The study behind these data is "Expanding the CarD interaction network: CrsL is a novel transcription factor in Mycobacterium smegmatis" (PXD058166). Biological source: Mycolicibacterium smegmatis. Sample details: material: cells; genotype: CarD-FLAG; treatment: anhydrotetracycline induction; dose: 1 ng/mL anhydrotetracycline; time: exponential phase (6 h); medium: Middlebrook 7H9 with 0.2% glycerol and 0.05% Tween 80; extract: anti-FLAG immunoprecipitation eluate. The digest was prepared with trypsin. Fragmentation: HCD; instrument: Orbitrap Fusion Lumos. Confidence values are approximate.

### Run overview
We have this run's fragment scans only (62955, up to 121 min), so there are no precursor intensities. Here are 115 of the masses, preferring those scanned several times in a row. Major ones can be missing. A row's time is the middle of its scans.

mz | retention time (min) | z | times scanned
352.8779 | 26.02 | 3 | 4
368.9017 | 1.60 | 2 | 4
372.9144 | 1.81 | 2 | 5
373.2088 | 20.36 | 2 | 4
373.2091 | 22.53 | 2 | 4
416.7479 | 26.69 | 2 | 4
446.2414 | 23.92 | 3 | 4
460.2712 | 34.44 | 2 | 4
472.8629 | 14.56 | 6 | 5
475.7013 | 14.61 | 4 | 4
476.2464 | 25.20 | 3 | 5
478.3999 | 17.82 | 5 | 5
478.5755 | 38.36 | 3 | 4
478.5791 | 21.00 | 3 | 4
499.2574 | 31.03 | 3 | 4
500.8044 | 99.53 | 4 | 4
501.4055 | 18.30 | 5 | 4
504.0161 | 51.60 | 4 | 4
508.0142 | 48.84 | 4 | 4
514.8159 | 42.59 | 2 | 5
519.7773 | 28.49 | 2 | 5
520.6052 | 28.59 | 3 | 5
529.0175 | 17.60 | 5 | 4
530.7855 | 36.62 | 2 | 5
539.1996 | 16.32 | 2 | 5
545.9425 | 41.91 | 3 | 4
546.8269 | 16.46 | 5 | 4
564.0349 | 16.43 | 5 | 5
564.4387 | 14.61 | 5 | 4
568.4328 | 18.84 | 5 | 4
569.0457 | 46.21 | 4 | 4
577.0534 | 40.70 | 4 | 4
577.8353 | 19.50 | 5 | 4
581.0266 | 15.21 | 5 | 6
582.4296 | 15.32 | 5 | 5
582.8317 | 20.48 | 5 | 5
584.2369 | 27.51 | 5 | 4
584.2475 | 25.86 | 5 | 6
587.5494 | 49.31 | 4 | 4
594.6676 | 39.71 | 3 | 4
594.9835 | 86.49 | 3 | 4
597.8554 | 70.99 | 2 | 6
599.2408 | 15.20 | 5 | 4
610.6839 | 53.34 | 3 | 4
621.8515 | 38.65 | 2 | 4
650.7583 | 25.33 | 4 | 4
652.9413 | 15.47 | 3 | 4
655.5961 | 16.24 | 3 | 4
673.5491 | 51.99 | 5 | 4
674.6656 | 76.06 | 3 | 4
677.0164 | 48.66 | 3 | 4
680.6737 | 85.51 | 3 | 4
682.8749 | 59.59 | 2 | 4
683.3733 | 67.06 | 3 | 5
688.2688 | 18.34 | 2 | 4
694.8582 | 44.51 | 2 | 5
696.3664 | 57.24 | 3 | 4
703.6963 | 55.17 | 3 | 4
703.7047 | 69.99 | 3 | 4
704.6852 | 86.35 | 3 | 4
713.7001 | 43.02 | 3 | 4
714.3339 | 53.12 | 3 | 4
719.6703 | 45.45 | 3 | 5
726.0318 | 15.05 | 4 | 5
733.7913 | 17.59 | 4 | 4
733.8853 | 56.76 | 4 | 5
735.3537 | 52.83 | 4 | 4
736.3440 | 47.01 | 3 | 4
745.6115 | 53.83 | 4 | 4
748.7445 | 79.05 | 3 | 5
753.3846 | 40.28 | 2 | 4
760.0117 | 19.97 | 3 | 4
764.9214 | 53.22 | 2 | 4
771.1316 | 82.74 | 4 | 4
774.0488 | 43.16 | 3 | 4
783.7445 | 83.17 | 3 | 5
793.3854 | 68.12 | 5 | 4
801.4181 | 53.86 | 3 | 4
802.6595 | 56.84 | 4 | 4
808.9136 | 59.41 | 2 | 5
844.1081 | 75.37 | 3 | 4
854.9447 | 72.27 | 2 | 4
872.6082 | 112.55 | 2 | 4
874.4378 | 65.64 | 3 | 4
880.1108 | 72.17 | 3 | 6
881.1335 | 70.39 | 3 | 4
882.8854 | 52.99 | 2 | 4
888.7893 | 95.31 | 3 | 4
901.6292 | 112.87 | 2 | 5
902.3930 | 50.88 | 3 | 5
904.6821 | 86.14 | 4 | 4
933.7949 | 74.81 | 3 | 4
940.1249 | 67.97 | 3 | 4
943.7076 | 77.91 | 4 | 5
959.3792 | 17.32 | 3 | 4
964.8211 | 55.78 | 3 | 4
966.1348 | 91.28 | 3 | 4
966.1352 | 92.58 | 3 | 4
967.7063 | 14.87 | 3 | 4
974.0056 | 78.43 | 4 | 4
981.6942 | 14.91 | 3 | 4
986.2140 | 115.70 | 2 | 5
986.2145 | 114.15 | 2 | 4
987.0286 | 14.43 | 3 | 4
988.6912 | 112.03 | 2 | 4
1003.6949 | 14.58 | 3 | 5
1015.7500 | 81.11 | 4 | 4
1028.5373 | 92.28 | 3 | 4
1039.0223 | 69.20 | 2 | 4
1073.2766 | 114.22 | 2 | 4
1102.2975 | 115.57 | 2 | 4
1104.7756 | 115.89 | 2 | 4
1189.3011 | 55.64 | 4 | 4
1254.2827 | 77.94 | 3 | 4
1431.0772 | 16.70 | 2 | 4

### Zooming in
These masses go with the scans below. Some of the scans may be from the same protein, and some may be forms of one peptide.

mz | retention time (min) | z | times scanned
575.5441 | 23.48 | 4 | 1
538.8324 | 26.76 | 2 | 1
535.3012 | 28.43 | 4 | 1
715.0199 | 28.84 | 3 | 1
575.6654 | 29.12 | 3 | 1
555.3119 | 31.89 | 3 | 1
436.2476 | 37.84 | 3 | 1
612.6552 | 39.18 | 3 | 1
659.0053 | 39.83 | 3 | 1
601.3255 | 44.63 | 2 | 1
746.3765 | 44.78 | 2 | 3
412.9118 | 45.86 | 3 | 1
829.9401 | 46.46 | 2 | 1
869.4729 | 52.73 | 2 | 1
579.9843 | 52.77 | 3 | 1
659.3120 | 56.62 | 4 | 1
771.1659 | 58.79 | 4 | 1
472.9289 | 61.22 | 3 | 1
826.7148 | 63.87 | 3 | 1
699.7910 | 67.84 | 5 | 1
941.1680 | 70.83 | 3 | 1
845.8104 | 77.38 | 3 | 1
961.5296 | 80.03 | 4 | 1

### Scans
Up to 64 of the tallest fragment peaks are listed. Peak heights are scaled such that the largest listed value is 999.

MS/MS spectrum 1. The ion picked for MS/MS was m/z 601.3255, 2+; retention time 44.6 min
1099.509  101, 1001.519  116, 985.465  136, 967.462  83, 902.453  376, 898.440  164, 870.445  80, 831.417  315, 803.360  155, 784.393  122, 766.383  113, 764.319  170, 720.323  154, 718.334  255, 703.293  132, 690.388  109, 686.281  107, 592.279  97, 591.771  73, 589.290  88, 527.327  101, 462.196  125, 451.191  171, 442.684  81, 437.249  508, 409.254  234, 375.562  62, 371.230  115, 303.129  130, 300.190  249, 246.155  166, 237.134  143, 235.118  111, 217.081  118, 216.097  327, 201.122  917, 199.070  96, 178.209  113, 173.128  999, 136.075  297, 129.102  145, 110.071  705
Match: SLVAIEDLDAR
Estimated confidence: secure
Assigned peaks: 173.128 (a2), 201.122 (b2), 246.155 (y2), 300.190 (b3), 371.230 (b4), 589.290 (y5), 718.334 (y6), 831.417 (y7), 902.453 (y8), 1001.519 (y9)

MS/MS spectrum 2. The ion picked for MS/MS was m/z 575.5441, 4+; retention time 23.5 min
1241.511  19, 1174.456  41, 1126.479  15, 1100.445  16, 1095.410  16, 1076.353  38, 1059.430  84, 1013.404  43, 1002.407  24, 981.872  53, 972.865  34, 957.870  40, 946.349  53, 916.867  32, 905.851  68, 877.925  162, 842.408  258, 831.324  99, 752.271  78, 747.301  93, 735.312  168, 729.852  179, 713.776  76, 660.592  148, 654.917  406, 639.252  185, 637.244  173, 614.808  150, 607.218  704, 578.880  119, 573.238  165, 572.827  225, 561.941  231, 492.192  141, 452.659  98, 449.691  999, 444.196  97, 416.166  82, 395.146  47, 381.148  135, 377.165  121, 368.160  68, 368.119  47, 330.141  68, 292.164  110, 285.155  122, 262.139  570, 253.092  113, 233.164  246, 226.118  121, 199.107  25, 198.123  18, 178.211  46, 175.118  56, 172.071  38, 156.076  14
Match: FLNGIAPQTENSSSGPDRPRR
Estimated confidence: probable
Assigned peaks: 175.118 (y1), 233.164 (a2), 561.941 (y15+++), 614.808 (y11++), 729.852 (y13++), 842.408 (y15++), 877.925 (y16++)

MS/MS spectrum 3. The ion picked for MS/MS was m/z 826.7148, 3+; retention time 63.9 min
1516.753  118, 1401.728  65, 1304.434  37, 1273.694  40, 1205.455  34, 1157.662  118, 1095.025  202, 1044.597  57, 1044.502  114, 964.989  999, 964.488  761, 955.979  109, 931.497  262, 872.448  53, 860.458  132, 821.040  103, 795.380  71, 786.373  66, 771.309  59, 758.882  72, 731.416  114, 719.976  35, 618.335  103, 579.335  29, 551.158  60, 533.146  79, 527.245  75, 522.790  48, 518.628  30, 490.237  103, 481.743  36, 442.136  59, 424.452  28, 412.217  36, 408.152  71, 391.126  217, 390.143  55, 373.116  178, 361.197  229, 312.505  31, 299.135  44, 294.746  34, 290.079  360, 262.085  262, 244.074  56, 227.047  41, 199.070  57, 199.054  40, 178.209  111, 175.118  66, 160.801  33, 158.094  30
Match: C(cam)ETC(cam)PSNLDEDLLAELKEWR
Estimated confidence: secure
Assigned peaks: 158.094 (y1-NH3), 175.118 (y1), 262.085 (a2), 290.079 (b2), 299.135 (int PSN), 361.197 (y2), 373.116 (b3-H2O), 391.126 (b3), 412.217 (int PSNL), 490.237 (y3), 522.790 (y8++), 527.245 (int PSNLD), 533.146 (b4-H2O), 551.158 (b4), 579.335 (y9++), 618.335 (y4), 731.416 (y5), 758.882 (y12++), 821.040 (precursor-NH3+++), 860.458 (y6), 872.448 (y14++), 931.497 (y7), 955.979 (y16-NH3++), 964.488 (y16++), 964.989 (y16++ M+1), 1044.502 (y17++), 1095.025 (y18++), 1157.662 (y9), 1304.434 (b11-NH3), 1401.728 (y11), 1516.753 (y12)

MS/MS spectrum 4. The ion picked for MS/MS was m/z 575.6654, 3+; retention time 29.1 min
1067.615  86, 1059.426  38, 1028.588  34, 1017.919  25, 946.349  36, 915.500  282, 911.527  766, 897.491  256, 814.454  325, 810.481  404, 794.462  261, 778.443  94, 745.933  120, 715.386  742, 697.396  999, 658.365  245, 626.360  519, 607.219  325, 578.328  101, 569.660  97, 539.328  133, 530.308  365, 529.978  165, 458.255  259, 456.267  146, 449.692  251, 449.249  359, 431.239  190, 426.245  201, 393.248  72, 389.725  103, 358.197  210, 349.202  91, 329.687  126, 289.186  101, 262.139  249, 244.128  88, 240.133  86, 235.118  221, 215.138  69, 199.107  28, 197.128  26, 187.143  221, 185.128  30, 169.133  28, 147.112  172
Match: HPPVVQGVTLASLHAAK
Estimated confidence: secure
Assigned peaks: 147.112 (y1), 169.133 (int PV-CO), 185.128 (int LA), 187.143 (int TL-CO), 197.128 (int PV), 215.138 (int TL), 235.118 (b2), 289.186 (y3), 329.687 (b6++), 349.202 (y7++), 358.197 (b7++), 393.248 (int PPVV), 426.245 (y4), 431.239 (b4), 449.249 (b9-H2O++), 456.267 (y9++), 458.255 (b9++), 529.978 (y16+++), 530.308 (b5), 539.328 (y5), 569.660 (precursor-H2O+++), 578.328 (int PPVVQG), 626.360 (y6), 658.365 (b6), 697.396 (y7), 715.386 (b7), 745.933 (y15++), 794.462 (y16++), 810.481 (y8), 814.454 (b8), 897.491 (b9-H2O), 911.527 (y9), 915.500 (b9), 1028.588 (b10), 1067.615 (y11)

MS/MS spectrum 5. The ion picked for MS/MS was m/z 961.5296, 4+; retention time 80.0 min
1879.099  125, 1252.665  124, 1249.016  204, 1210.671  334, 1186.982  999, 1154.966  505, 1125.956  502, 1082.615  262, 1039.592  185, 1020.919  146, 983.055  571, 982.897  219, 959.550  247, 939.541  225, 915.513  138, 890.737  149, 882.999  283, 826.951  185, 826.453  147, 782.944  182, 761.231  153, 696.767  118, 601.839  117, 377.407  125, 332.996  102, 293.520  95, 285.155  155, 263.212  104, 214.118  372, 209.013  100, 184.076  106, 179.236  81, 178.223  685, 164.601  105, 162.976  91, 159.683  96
Match: VNAPSEGEIAALRDGATLISLISPALRPDLVEQLGTR
Estimated confidence: probable
Assigned peaks: 214.118 (b2), 285.155 (b3), 782.944 (y14++), 826.453 (y15++), 826.951 (y15++ M+1), 882.999 (y16++), 915.513 (y8), 939.541 (y17++), 982.897 (y28+++), 983.055 (y18++), 1039.592 (y19++), 1082.615 (y31+++), 1186.982 (y34+++), 1210.671 (y35+++)

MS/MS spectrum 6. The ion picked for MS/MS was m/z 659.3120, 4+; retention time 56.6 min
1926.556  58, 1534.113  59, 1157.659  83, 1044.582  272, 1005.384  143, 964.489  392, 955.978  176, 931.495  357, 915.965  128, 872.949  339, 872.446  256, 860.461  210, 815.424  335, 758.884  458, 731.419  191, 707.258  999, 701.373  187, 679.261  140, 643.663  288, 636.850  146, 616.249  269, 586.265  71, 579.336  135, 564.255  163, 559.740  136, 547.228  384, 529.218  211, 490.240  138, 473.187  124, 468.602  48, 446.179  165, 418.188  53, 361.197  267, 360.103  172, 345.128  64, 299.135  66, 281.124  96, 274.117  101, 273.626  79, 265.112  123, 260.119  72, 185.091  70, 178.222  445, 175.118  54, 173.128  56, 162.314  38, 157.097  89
Relative to scan 3, this peptide measures about 156.10 Da heavier. The peaks in common include that scan's y5, y6, y7, y9, y9++, y12++, y14++ and y16++. Shifted by that mass: scan 3's b2 to 446.179 (b3 here), b3 to 547.228 (b4 here), b4 to 707.258 (b5 here).
Match: RC(cam)ETC(cam)PSNLDEDLLAELKEWR
Estimated confidence: secure
Assigned peaks: 157.097 (int PS-CO), 175.118 (y1), 185.091 (int PS), 265.112 (b4-H2O++), 274.117 (b4++), 281.124 (int PSN-H2O), 299.135 (int PSN), 345.128 (b5-H2O++), 360.103 (int DED), 361.197 (y2), 418.188 (a3), 446.179 (b3), 473.187 (int LDED), 490.240 (y3), 529.218 (b4-H2O), 547.228 (b4), 559.740 (b9++), 579.336 (y9++), 636.850 (y10++), 679.261 (a5), 701.373 (y11++), 707.258 (b5), 731.419 (y5), 758.884 (y12++), 815.424 (y13++), 860.461 (y6), 872.446 (y14++), 872.949 (y14++ M+1), 915.965 (y15++), 931.495 (y7), 955.978 (y16-NH3++), 964.489 (y16++), 1005.384 (b8), 1044.582 (y8), 1157.659 (y9)

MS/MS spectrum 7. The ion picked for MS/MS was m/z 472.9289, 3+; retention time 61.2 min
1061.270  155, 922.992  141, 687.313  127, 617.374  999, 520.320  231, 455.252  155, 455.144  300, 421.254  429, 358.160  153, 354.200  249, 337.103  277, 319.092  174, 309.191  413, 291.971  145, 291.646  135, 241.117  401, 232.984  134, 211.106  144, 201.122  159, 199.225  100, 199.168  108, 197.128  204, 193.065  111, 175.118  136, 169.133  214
Match: EVEITDLPVFVR
Estimated confidence: secure
Assigned peaks: 169.133 (int PV-CO), 175.118 (y1), 197.128 (int PV), 201.122 (a2), 211.106 (b2-H2O), 309.191 (y5++), 358.160 (b3), 421.254 (y3), 520.320 (y4), 617.374 (y5), 687.313 (b6)

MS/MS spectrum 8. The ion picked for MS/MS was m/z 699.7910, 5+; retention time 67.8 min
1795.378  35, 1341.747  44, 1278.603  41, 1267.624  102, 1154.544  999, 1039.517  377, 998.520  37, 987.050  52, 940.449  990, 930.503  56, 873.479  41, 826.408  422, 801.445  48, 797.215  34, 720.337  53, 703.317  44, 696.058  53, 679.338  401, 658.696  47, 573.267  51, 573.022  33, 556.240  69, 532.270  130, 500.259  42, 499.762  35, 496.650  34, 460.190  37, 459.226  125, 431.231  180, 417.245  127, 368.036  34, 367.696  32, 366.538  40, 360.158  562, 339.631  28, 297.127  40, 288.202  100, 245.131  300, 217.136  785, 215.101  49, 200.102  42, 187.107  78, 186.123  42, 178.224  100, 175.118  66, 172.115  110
Match: no confident match
A peptide near this m/z would explain some peaks: MLDVNFFDELR/2 at m/z 699.84, with 175.118 (y1), 245.131 (b2), 288.202 (y2), 360.158 (b3), 417.245 (y3), 459.226 (b4), 532.270 (y4), 573.267 (b5), 679.338 (y5), 720.337 (b6), 826.408 (y6), 940.449 (y7), 1039.517 (y8), 1154.544 (y9), 1267.624 (y10)

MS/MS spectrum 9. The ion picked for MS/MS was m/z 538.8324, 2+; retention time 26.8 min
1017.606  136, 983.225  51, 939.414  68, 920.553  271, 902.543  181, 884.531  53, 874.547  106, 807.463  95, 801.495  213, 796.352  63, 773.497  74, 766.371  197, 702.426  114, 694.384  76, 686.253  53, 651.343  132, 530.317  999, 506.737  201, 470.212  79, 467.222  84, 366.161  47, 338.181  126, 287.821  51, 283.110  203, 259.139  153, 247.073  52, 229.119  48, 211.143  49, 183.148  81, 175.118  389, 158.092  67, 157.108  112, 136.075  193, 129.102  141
Match: RLLYVGVTR
Estimated confidence: secure
Assigned peaks: 136.075 (imm Y), 157.108 (y1-H2O), 158.092 (y1-NH3), 175.118 (y1), 259.139 (y2-NH3), 530.317 (precursor-NH3++), 694.384 (y6), 702.426 (b6), 773.497 (a7), 801.495 (b7), 807.463 (y7), 874.547 (a8), 884.531 (b8-H2O), 902.543 (b8), 920.553 (y8)

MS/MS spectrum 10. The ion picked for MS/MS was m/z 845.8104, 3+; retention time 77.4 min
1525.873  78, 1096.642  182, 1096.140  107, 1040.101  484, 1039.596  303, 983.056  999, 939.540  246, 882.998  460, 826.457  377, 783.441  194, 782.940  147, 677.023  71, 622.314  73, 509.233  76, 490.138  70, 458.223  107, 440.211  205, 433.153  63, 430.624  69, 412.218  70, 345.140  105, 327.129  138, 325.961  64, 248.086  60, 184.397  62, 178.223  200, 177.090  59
Relative to scan 5, the neutral mass is about 1307.68 Da lighter. Shared peaks include that scan's y14++, y15++, y16++, y17++, y18++ and y19++.
Match: DGATLISLISPALRPDLVEQLGTR
Estimated confidence: probable
Assigned peaks: 327.129 (b4-H2O), 345.140 (b4), 440.211 (b5-H2O), 458.223 (b5), 782.940 (y14++), 783.441 (y14++ M+1), 826.457 (y15++), 882.998 (y16++), 939.540 (y17++), 983.056 (y18++), 1039.596 (y19++), 1040.101 (y19++ M+1), 1096.140 (y20++), 1096.642 (y20++ M+1)

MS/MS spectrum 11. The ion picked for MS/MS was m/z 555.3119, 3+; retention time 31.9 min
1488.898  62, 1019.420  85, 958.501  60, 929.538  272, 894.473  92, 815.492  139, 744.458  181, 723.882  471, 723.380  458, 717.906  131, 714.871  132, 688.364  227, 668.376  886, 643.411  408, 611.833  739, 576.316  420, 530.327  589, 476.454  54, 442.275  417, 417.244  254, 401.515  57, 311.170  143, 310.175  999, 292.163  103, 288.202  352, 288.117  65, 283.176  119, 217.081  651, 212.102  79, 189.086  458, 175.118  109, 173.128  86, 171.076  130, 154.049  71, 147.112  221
Match: GATVIAGGNIRPDIGPR
Estimated confidence: probable
Assigned peaks: 175.118 (y1), 212.102 (b3-H2O), 311.170 (b4-H2O), 442.275 (b5), 576.316 (y11++), 611.833 (b13++), 668.376 (b14++), 688.364 (b15-NH3++), 717.906 (y14++), 723.380 (b9-H2O)

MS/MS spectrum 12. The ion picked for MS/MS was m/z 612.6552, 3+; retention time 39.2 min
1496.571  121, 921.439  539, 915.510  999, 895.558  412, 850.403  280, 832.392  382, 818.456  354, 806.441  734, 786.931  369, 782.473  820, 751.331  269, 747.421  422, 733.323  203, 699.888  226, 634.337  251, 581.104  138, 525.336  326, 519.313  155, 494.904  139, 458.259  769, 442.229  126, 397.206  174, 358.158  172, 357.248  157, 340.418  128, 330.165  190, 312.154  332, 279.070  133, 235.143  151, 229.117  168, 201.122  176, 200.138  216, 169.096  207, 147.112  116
Match: (ac)-TSPAHQSVAPALDLSATK
Estimated confidence: probable
Assigned peaks: 147.112 (y1), 169.096 (int PA), 201.122 (int LS), 229.117 (int LD), 397.206 (int PALD), 458.259 (y9++), 519.313 (y5), 634.337 (y6), 733.323 (b7-H2O), 747.421 (y7), 751.331 (b7), 818.456 (y8), 832.392 (b8-H2O), 850.403 (b8), 915.510 (y9), 921.439 (b9)

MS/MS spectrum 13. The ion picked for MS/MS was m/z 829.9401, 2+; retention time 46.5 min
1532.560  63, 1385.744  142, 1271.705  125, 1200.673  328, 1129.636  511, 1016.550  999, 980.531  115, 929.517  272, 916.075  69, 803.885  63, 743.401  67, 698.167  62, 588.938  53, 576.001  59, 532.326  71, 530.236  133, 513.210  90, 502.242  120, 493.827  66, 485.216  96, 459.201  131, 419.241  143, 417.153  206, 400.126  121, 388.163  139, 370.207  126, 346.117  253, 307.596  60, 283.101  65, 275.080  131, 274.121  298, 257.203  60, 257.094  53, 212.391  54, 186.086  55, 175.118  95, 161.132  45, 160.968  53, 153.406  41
Match: IC(cam)NAALSTPQAIMLR
Estimated confidence: secure
Assigned peaks: 175.118 (y1), 186.086 (int NA), 274.121 (b2), 275.080 (int C(cam)N), 346.117 (int C(cam)NA), 370.207 (int NAAL), 388.163 (b3), 417.153 (int C(cam)NAA), 419.241 (y3), 459.201 (b4), 502.242 (a5), 513.210 (b5-NH3), 530.236 (b5), 532.326 (y4), 929.517 (y8), 1016.550 (y9), 1129.636 (y10), 1200.673 (y11), 1271.705 (y12), 1385.744 (y13)

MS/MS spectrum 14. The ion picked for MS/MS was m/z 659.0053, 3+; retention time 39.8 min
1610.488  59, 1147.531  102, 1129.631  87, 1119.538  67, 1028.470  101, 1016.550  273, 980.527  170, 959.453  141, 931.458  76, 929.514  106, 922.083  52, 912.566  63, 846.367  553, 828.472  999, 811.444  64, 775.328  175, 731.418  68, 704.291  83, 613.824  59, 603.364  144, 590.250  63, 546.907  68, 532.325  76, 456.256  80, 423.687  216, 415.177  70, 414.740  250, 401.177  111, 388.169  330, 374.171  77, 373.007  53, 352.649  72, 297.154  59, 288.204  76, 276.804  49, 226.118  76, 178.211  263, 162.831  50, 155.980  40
Compared with scan 13, this peptide measures about 316.13 Da heavier. The peaks in common include scan 13's y4, y8, y9 and y10. Moved by the same mass: that scan's b2 to 590.250 (b4 here), b3 to 704.291 (b5 here), b4 to 775.328 (b6 here), b5 to 846.367 (b7 here).
Match: C(cam)RIC(cam)NAALSTPQAIMLR
Estimated confidence: secure
Assigned peaks: 226.118 (int PQ), 288.204 (y2), 297.154 (int PQA), 352.649 (b5++), 388.169 (b6++), 414.740 (y7++), 415.177 (b7-NH3++), 423.687 (b7++), 456.256 (y8-H2O++), 532.325 (y4), 590.250 (b4), 603.364 (y5), 704.291 (b5), 731.418 (y6), 775.328 (b6), 811.444 (y7-NH3), 828.472 (y7), 846.367 (b7), 929.514 (y8), 931.458 (a8), 959.453 (b8), 1016.550 (y9), 1028.470 (b9-H2O), 1119.538 (a10), 1129.631 (y10), 1147.531 (b10)

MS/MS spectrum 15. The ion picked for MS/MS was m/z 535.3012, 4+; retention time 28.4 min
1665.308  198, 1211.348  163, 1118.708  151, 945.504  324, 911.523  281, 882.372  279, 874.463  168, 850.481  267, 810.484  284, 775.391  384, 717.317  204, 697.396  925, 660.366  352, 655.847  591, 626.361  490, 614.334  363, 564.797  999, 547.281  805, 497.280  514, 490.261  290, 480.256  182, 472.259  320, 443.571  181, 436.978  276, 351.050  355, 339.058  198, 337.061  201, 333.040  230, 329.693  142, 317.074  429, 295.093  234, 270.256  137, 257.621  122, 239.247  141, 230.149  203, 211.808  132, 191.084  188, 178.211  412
Relative to scan 4, the neutral mass is about 413.20 Da heavier. Recurring here: scan 4's y6, y7, y8 and y9. Moved by the same mass, divided by the ion's charge: scan 4's b7++ to 564.797 (b11++ here).
Match: ADARHPPVVQGVTLASLHAAK
Estimated confidence: probable
Assigned peaks: 443.571 (b13+++), 472.259 (b9++), 564.797 (b11++), 614.334 (b12++), 626.361 (y6), 655.847 (b13-H2O++), 697.396 (y7), 810.484 (y8), 911.523 (y9)

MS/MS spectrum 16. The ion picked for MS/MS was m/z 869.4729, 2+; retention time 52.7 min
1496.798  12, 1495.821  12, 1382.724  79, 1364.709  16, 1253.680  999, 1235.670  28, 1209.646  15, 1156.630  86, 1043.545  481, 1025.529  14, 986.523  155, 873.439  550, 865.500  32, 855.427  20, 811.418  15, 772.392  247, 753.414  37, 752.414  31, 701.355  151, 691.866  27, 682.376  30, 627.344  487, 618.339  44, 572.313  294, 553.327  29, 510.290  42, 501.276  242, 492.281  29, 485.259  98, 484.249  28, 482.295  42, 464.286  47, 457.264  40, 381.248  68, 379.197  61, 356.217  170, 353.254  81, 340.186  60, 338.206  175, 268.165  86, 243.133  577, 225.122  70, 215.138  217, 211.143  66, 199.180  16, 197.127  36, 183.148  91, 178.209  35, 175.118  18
Match: ELLEPLGLTAEAPAGTR
Estimated confidence: secure
Assigned peaks: 175.118 (y1), 183.148 (int PL-CO), 211.143 (int PL), 215.138 (a2), 225.122 (b2-H2O), 243.133 (b2), 268.165 (int PLG), 338.206 (b3-H2O), 340.186 (int LEP), 356.217 (b3), 381.248 (int PLGL), 457.264 (a4), 482.295 (int PLGLT), 484.249 (y5-NH3), 485.259 (b4), 501.276 (y5), 572.313 (y6), 618.339 (y13-H2O++), 627.344 (y13++), 691.866 (y14++), 701.355 (y7), 752.414 (b7), 772.392 (y8), 855.427 (y9-H2O), 865.500 (b8), 873.439 (y9), 986.523 (y10), 1025.529 (y11-H2O), 1043.545 (y11), 1156.630 (y12), 1235.670 (y13-H2O), 1253.680 (y13), 1364.709 (y14-H2O), 1382.724 (y14)

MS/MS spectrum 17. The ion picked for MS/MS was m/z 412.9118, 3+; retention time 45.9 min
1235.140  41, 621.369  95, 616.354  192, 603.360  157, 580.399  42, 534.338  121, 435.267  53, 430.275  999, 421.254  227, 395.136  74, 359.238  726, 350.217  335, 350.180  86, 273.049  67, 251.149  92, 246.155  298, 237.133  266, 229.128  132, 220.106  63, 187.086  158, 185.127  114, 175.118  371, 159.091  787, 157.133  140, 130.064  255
Match: VHLALSWALAR
Estimated confidence: secure
Assigned peaks: 157.133 (int LA-CO), 159.091 (imm W), 175.118 (y1), 185.127 (int LA), 229.128 (y2-NH3), 237.133 (b2), 246.155 (y2), 251.149 (int HL), 350.217 (b3), 359.238 (y3), 421.254 (b4), 430.275 (y4), 435.267 (int HLAL), 534.338 (b5), 603.360 (b6-H2O), 616.354 (y5), 621.369 (b6)

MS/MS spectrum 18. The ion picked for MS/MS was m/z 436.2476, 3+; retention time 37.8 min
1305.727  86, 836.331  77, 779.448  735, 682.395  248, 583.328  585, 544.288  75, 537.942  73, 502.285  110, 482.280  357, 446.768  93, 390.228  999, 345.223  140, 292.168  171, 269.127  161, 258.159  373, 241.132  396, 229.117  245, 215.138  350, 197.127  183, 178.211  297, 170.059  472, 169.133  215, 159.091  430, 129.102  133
Match: WVELPVTHGIR
Estimated confidence: secure
Assigned peaks: 159.091 (imm W), 169.133 (int PV-CO), 197.127 (int PV), 229.117 (int VE), 258.159 (a2), 292.168 (y5++), 345.223 (y3), 390.228 (y7++), 446.768 (y8++), 482.280 (y4), 502.285 (y9-H2O++), 583.328 (y5), 682.395 (y6), 779.448 (y7)

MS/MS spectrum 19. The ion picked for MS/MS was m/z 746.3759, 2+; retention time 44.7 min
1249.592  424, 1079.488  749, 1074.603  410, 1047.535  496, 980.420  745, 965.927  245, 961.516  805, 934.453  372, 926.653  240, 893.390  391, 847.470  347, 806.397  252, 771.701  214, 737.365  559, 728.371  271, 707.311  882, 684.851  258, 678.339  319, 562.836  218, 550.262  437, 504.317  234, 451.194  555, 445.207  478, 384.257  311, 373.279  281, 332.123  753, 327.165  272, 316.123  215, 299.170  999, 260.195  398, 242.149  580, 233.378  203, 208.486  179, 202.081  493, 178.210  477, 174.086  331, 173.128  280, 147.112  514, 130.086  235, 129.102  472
Match: none found

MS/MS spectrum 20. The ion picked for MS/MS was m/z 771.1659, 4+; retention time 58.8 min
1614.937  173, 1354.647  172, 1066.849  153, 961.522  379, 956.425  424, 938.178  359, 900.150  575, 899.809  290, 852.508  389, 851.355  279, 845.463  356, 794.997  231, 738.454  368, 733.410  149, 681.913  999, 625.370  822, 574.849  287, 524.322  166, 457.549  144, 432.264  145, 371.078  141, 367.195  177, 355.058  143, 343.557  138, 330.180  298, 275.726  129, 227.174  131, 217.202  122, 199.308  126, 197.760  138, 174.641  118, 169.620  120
Match: EAALYAEQC(cam)KDVDIIITTALIPGRPAPR
Estimated confidence: probable
Assigned peaks: 227.174 (int II), 367.195 (b4-H2O), 432.264 (y8++), 524.322 (y10++), 574.849 (y11++), 625.370 (y12++), 681.913 (y13++), 733.410 (y7-NH3), 738.454 (y14++), 794.997 (y15++), 845.463 (y23+++), 852.508 (y16++), 899.809 (y24+++), 900.150 (y24+++ M+1)

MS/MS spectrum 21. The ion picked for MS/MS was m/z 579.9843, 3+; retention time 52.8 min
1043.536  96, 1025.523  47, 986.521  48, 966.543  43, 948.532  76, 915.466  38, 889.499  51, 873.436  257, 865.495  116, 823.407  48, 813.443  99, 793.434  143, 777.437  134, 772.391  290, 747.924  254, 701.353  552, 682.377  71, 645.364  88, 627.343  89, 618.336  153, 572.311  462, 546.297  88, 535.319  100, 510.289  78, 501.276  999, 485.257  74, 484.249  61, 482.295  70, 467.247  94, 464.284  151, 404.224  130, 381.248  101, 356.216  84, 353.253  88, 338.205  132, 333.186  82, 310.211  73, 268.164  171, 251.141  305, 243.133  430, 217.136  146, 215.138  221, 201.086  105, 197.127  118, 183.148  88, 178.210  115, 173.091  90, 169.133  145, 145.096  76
The same neutral mass as scan 16, at another charge and at about the same time. Shared peaks include that scan's y5, y6, y7, y8, y9, y10, y11 and y13++.
Match: ELLEPLGLTAEAPAGTR
Estimated confidence: secure
Assigned peaks: 145.096 (int TA-CO), 173.091 (int TA), 201.086 (int AE), 215.138 (a2), 243.133 (b2), 251.141 (y5++), 268.164 (int PLG), 333.186 (y3), 338.205 (b3-H2O), 356.216 (b3), 381.248 (int PLGL), 404.224 (y4), 467.247 (b4-H2O), 482.295 (int PLGLT), 484.249 (y5-NH3), 485.257 (b4), 501.276 (y5), 572.311 (y6), 618.336 (y13-H2O++), 627.343 (y13++), 701.353 (y7), 772.391 (y8), 865.495 (b8), 873.436 (y9), 948.532 (b9-H2O), 966.543 (b9), 986.521 (y10), 1025.523 (y11-H2O), 1043.536 (y11)

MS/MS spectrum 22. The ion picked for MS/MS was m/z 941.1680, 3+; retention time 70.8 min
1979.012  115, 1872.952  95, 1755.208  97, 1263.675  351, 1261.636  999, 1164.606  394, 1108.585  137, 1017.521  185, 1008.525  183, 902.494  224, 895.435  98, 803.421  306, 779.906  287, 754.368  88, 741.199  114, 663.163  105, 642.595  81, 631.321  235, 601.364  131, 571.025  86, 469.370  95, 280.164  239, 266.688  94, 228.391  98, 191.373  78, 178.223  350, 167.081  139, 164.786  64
Match: FTGANPHVAIVGVPSLPFDVSDLEALR
Estimated confidence: probable
Assigned peaks: 601.364 (y5), 631.321 (y11++), 779.906 (y14++), 803.421 (y7), 895.435 (b9), 902.494 (y8), 1008.525 (b10), 1017.521 (y9), 1164.606 (b12), 1261.636 (y11), 1263.675 (b13)

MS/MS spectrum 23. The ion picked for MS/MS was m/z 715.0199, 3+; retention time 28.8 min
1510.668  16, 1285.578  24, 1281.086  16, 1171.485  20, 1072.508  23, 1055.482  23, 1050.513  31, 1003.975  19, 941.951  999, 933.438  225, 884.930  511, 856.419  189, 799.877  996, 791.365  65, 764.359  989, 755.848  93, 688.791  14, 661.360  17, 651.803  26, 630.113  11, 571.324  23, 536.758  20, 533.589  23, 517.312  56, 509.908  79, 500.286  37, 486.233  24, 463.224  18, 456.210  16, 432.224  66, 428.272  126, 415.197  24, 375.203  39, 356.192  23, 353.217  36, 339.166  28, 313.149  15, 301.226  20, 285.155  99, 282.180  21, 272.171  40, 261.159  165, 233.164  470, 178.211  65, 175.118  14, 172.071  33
Against scan 2, the neutral mass is about 156.11 Da lighter. Recurring here: that scan's y1. Shifted by that mass, divided by the ion's charge: that scan's y11++ to 536.758 (y10++ here), y13++ to 651.803 (y12++ here), y15++ to 764.359 (y14++ here), y16++ to 799.877 (y15++ here).
Match: FLNGIAPQTENSSSGPDRPR
Estimated confidence: secure
Assigned peaks: 172.071 (int NG), 175.118 (y1), 233.164 (a2), 261.159 (b2), 272.171 (y2), 282.180 (int IAP), 285.155 (int LNG), 356.192 (int NGIA), 375.203 (b3), 415.197 (b4-NH3), 428.272 (y3), 432.224 (b4), 456.210 (int PQTE), 536.758 (y10++), 651.803 (y12++), 755.848 (y14-NH3++), 764.359 (y14++), 791.365 (y15-NH3++), 799.877 (y15++), 856.419 (y16++), 884.930 (y17++), 933.438 (y18-NH3++), 941.951 (y18++), 1055.482 (y10-NH3), 1072.508 (y10), 1285.578 (y12-NH3)

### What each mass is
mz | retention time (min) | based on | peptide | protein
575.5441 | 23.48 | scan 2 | FLNGIAPQTENSSSGPDRPRR | ATP-dependent DNA helicase UvrD2 (A0QTT0)
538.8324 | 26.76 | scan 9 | RLLYVGVTR | ATP-dependent DNA helicase UvrD2 (A0QTT0)
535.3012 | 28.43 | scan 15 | ADARHPPVVQGVTLASLHAAK | ATP-dependent DNA helicase UvrD2 (A0QTT0)
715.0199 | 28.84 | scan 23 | FLNGIAPQTENSSSGPDRPR | ATP-dependent DNA helicase UvrD2 (A0QTT0)
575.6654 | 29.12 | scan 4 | HPPVVQGVTLASLHAAK | ATP-dependent DNA helicase UvrD2 (A0QTT0)
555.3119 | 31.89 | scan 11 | GATVIAGGNIRPDIGPR | gabD2
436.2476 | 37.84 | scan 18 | WVELPVTHGIR | Phosphoglycerate mutase family protein (A0QTQ4)
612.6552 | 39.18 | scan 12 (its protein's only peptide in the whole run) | (ac)-TSPAHQSVAPALDLSATK | Cobalt transporter subunit (CbtB) (A0R573) (rests on one peptide)
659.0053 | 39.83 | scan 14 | C(cam)RIC(cam)NAALSTPQAIMLR | ATP-dependent DNA helicase UvrD2 (A0QTT0)
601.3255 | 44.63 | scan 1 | SLVAIEDLDAR | gabD2
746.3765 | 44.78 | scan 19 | unassigned | -
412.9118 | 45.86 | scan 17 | VHLALSWALAR | ATP-dependent DNA helicase UvrD2 (A0QTT0)
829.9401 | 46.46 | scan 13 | IC(cam)NAALSTPQAIMLR | ATP-dependent DNA helicase UvrD2 (A0QTT0)
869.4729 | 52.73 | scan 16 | ELLEPLGLTAEAPAGTR | ATP-dependent DNA helicase UvrD2 (A0QTT0)
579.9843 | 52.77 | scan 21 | ELLEPLGLTAEAPAGTR | ATP-dependent DNA helicase UvrD2 (A0QTT0)
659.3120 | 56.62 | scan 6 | RC(cam)ETC(cam)PSNLDEDLLAELKEWR | ATP-dependent DNA helicase UvrD2 (A0QTT0)
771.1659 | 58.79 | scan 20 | EAALYAEQC(cam)KDVDIIITTALIPGRPAPR | NAD(P) transhydrogenase subunit alpha (I7FCH0)
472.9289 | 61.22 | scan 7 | EVEITDLPVFVR | ATP-dependent DNA helicase UvrD2 (A0QTT0)
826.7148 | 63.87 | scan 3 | C(cam)ETC(cam)PSNLDEDLLAELKEWR | ATP-dependent DNA helicase UvrD2 (A0QTT0)
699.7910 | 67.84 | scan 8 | unassigned | -
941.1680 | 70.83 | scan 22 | FTGANPHVAIVGVPSLPFDVSDLEALR | Anion-transporting ATPase (I7GFH8)
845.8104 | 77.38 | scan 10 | DGATLISLISPALRPDLVEQLGTR | NAD(P) transhydrogenase subunit alpha (I7FCH0)
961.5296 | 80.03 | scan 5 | VNAPSEGEIAALRDGATLISLISPALRPDLVEQLGTR | NAD(P) transhydrogenase subunit alpha (I7FCH0)

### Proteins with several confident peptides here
- Scans 1 and 11: 2 peptides of Putative succinate-semialdehyde dehydrogenase [NADP(+)] (gabD2, A0R4Q0). These scans cover residues 14-24 and 350-366 of its 517 residues.
- Scans 2, 3, 4, 6, 7, 9, 13, 14, 15, 16, 17, 21 and 23: 12 peptides of ATP-dependent DNA helicase UvrD2 (MSMEG_1952, A0QTT0). These scans cover residues 429-457, 495-515, 552-560, 563-573, 586-606 and 614-651 of its 716 residues.
- Scans 5, 10 and 20: 3 peptides of NAD(P) transhydrogenase subunit alpha (MSMEI_0106, I7FCH0). These scans cover residues 72-108 and 240-267 of its 513 residues.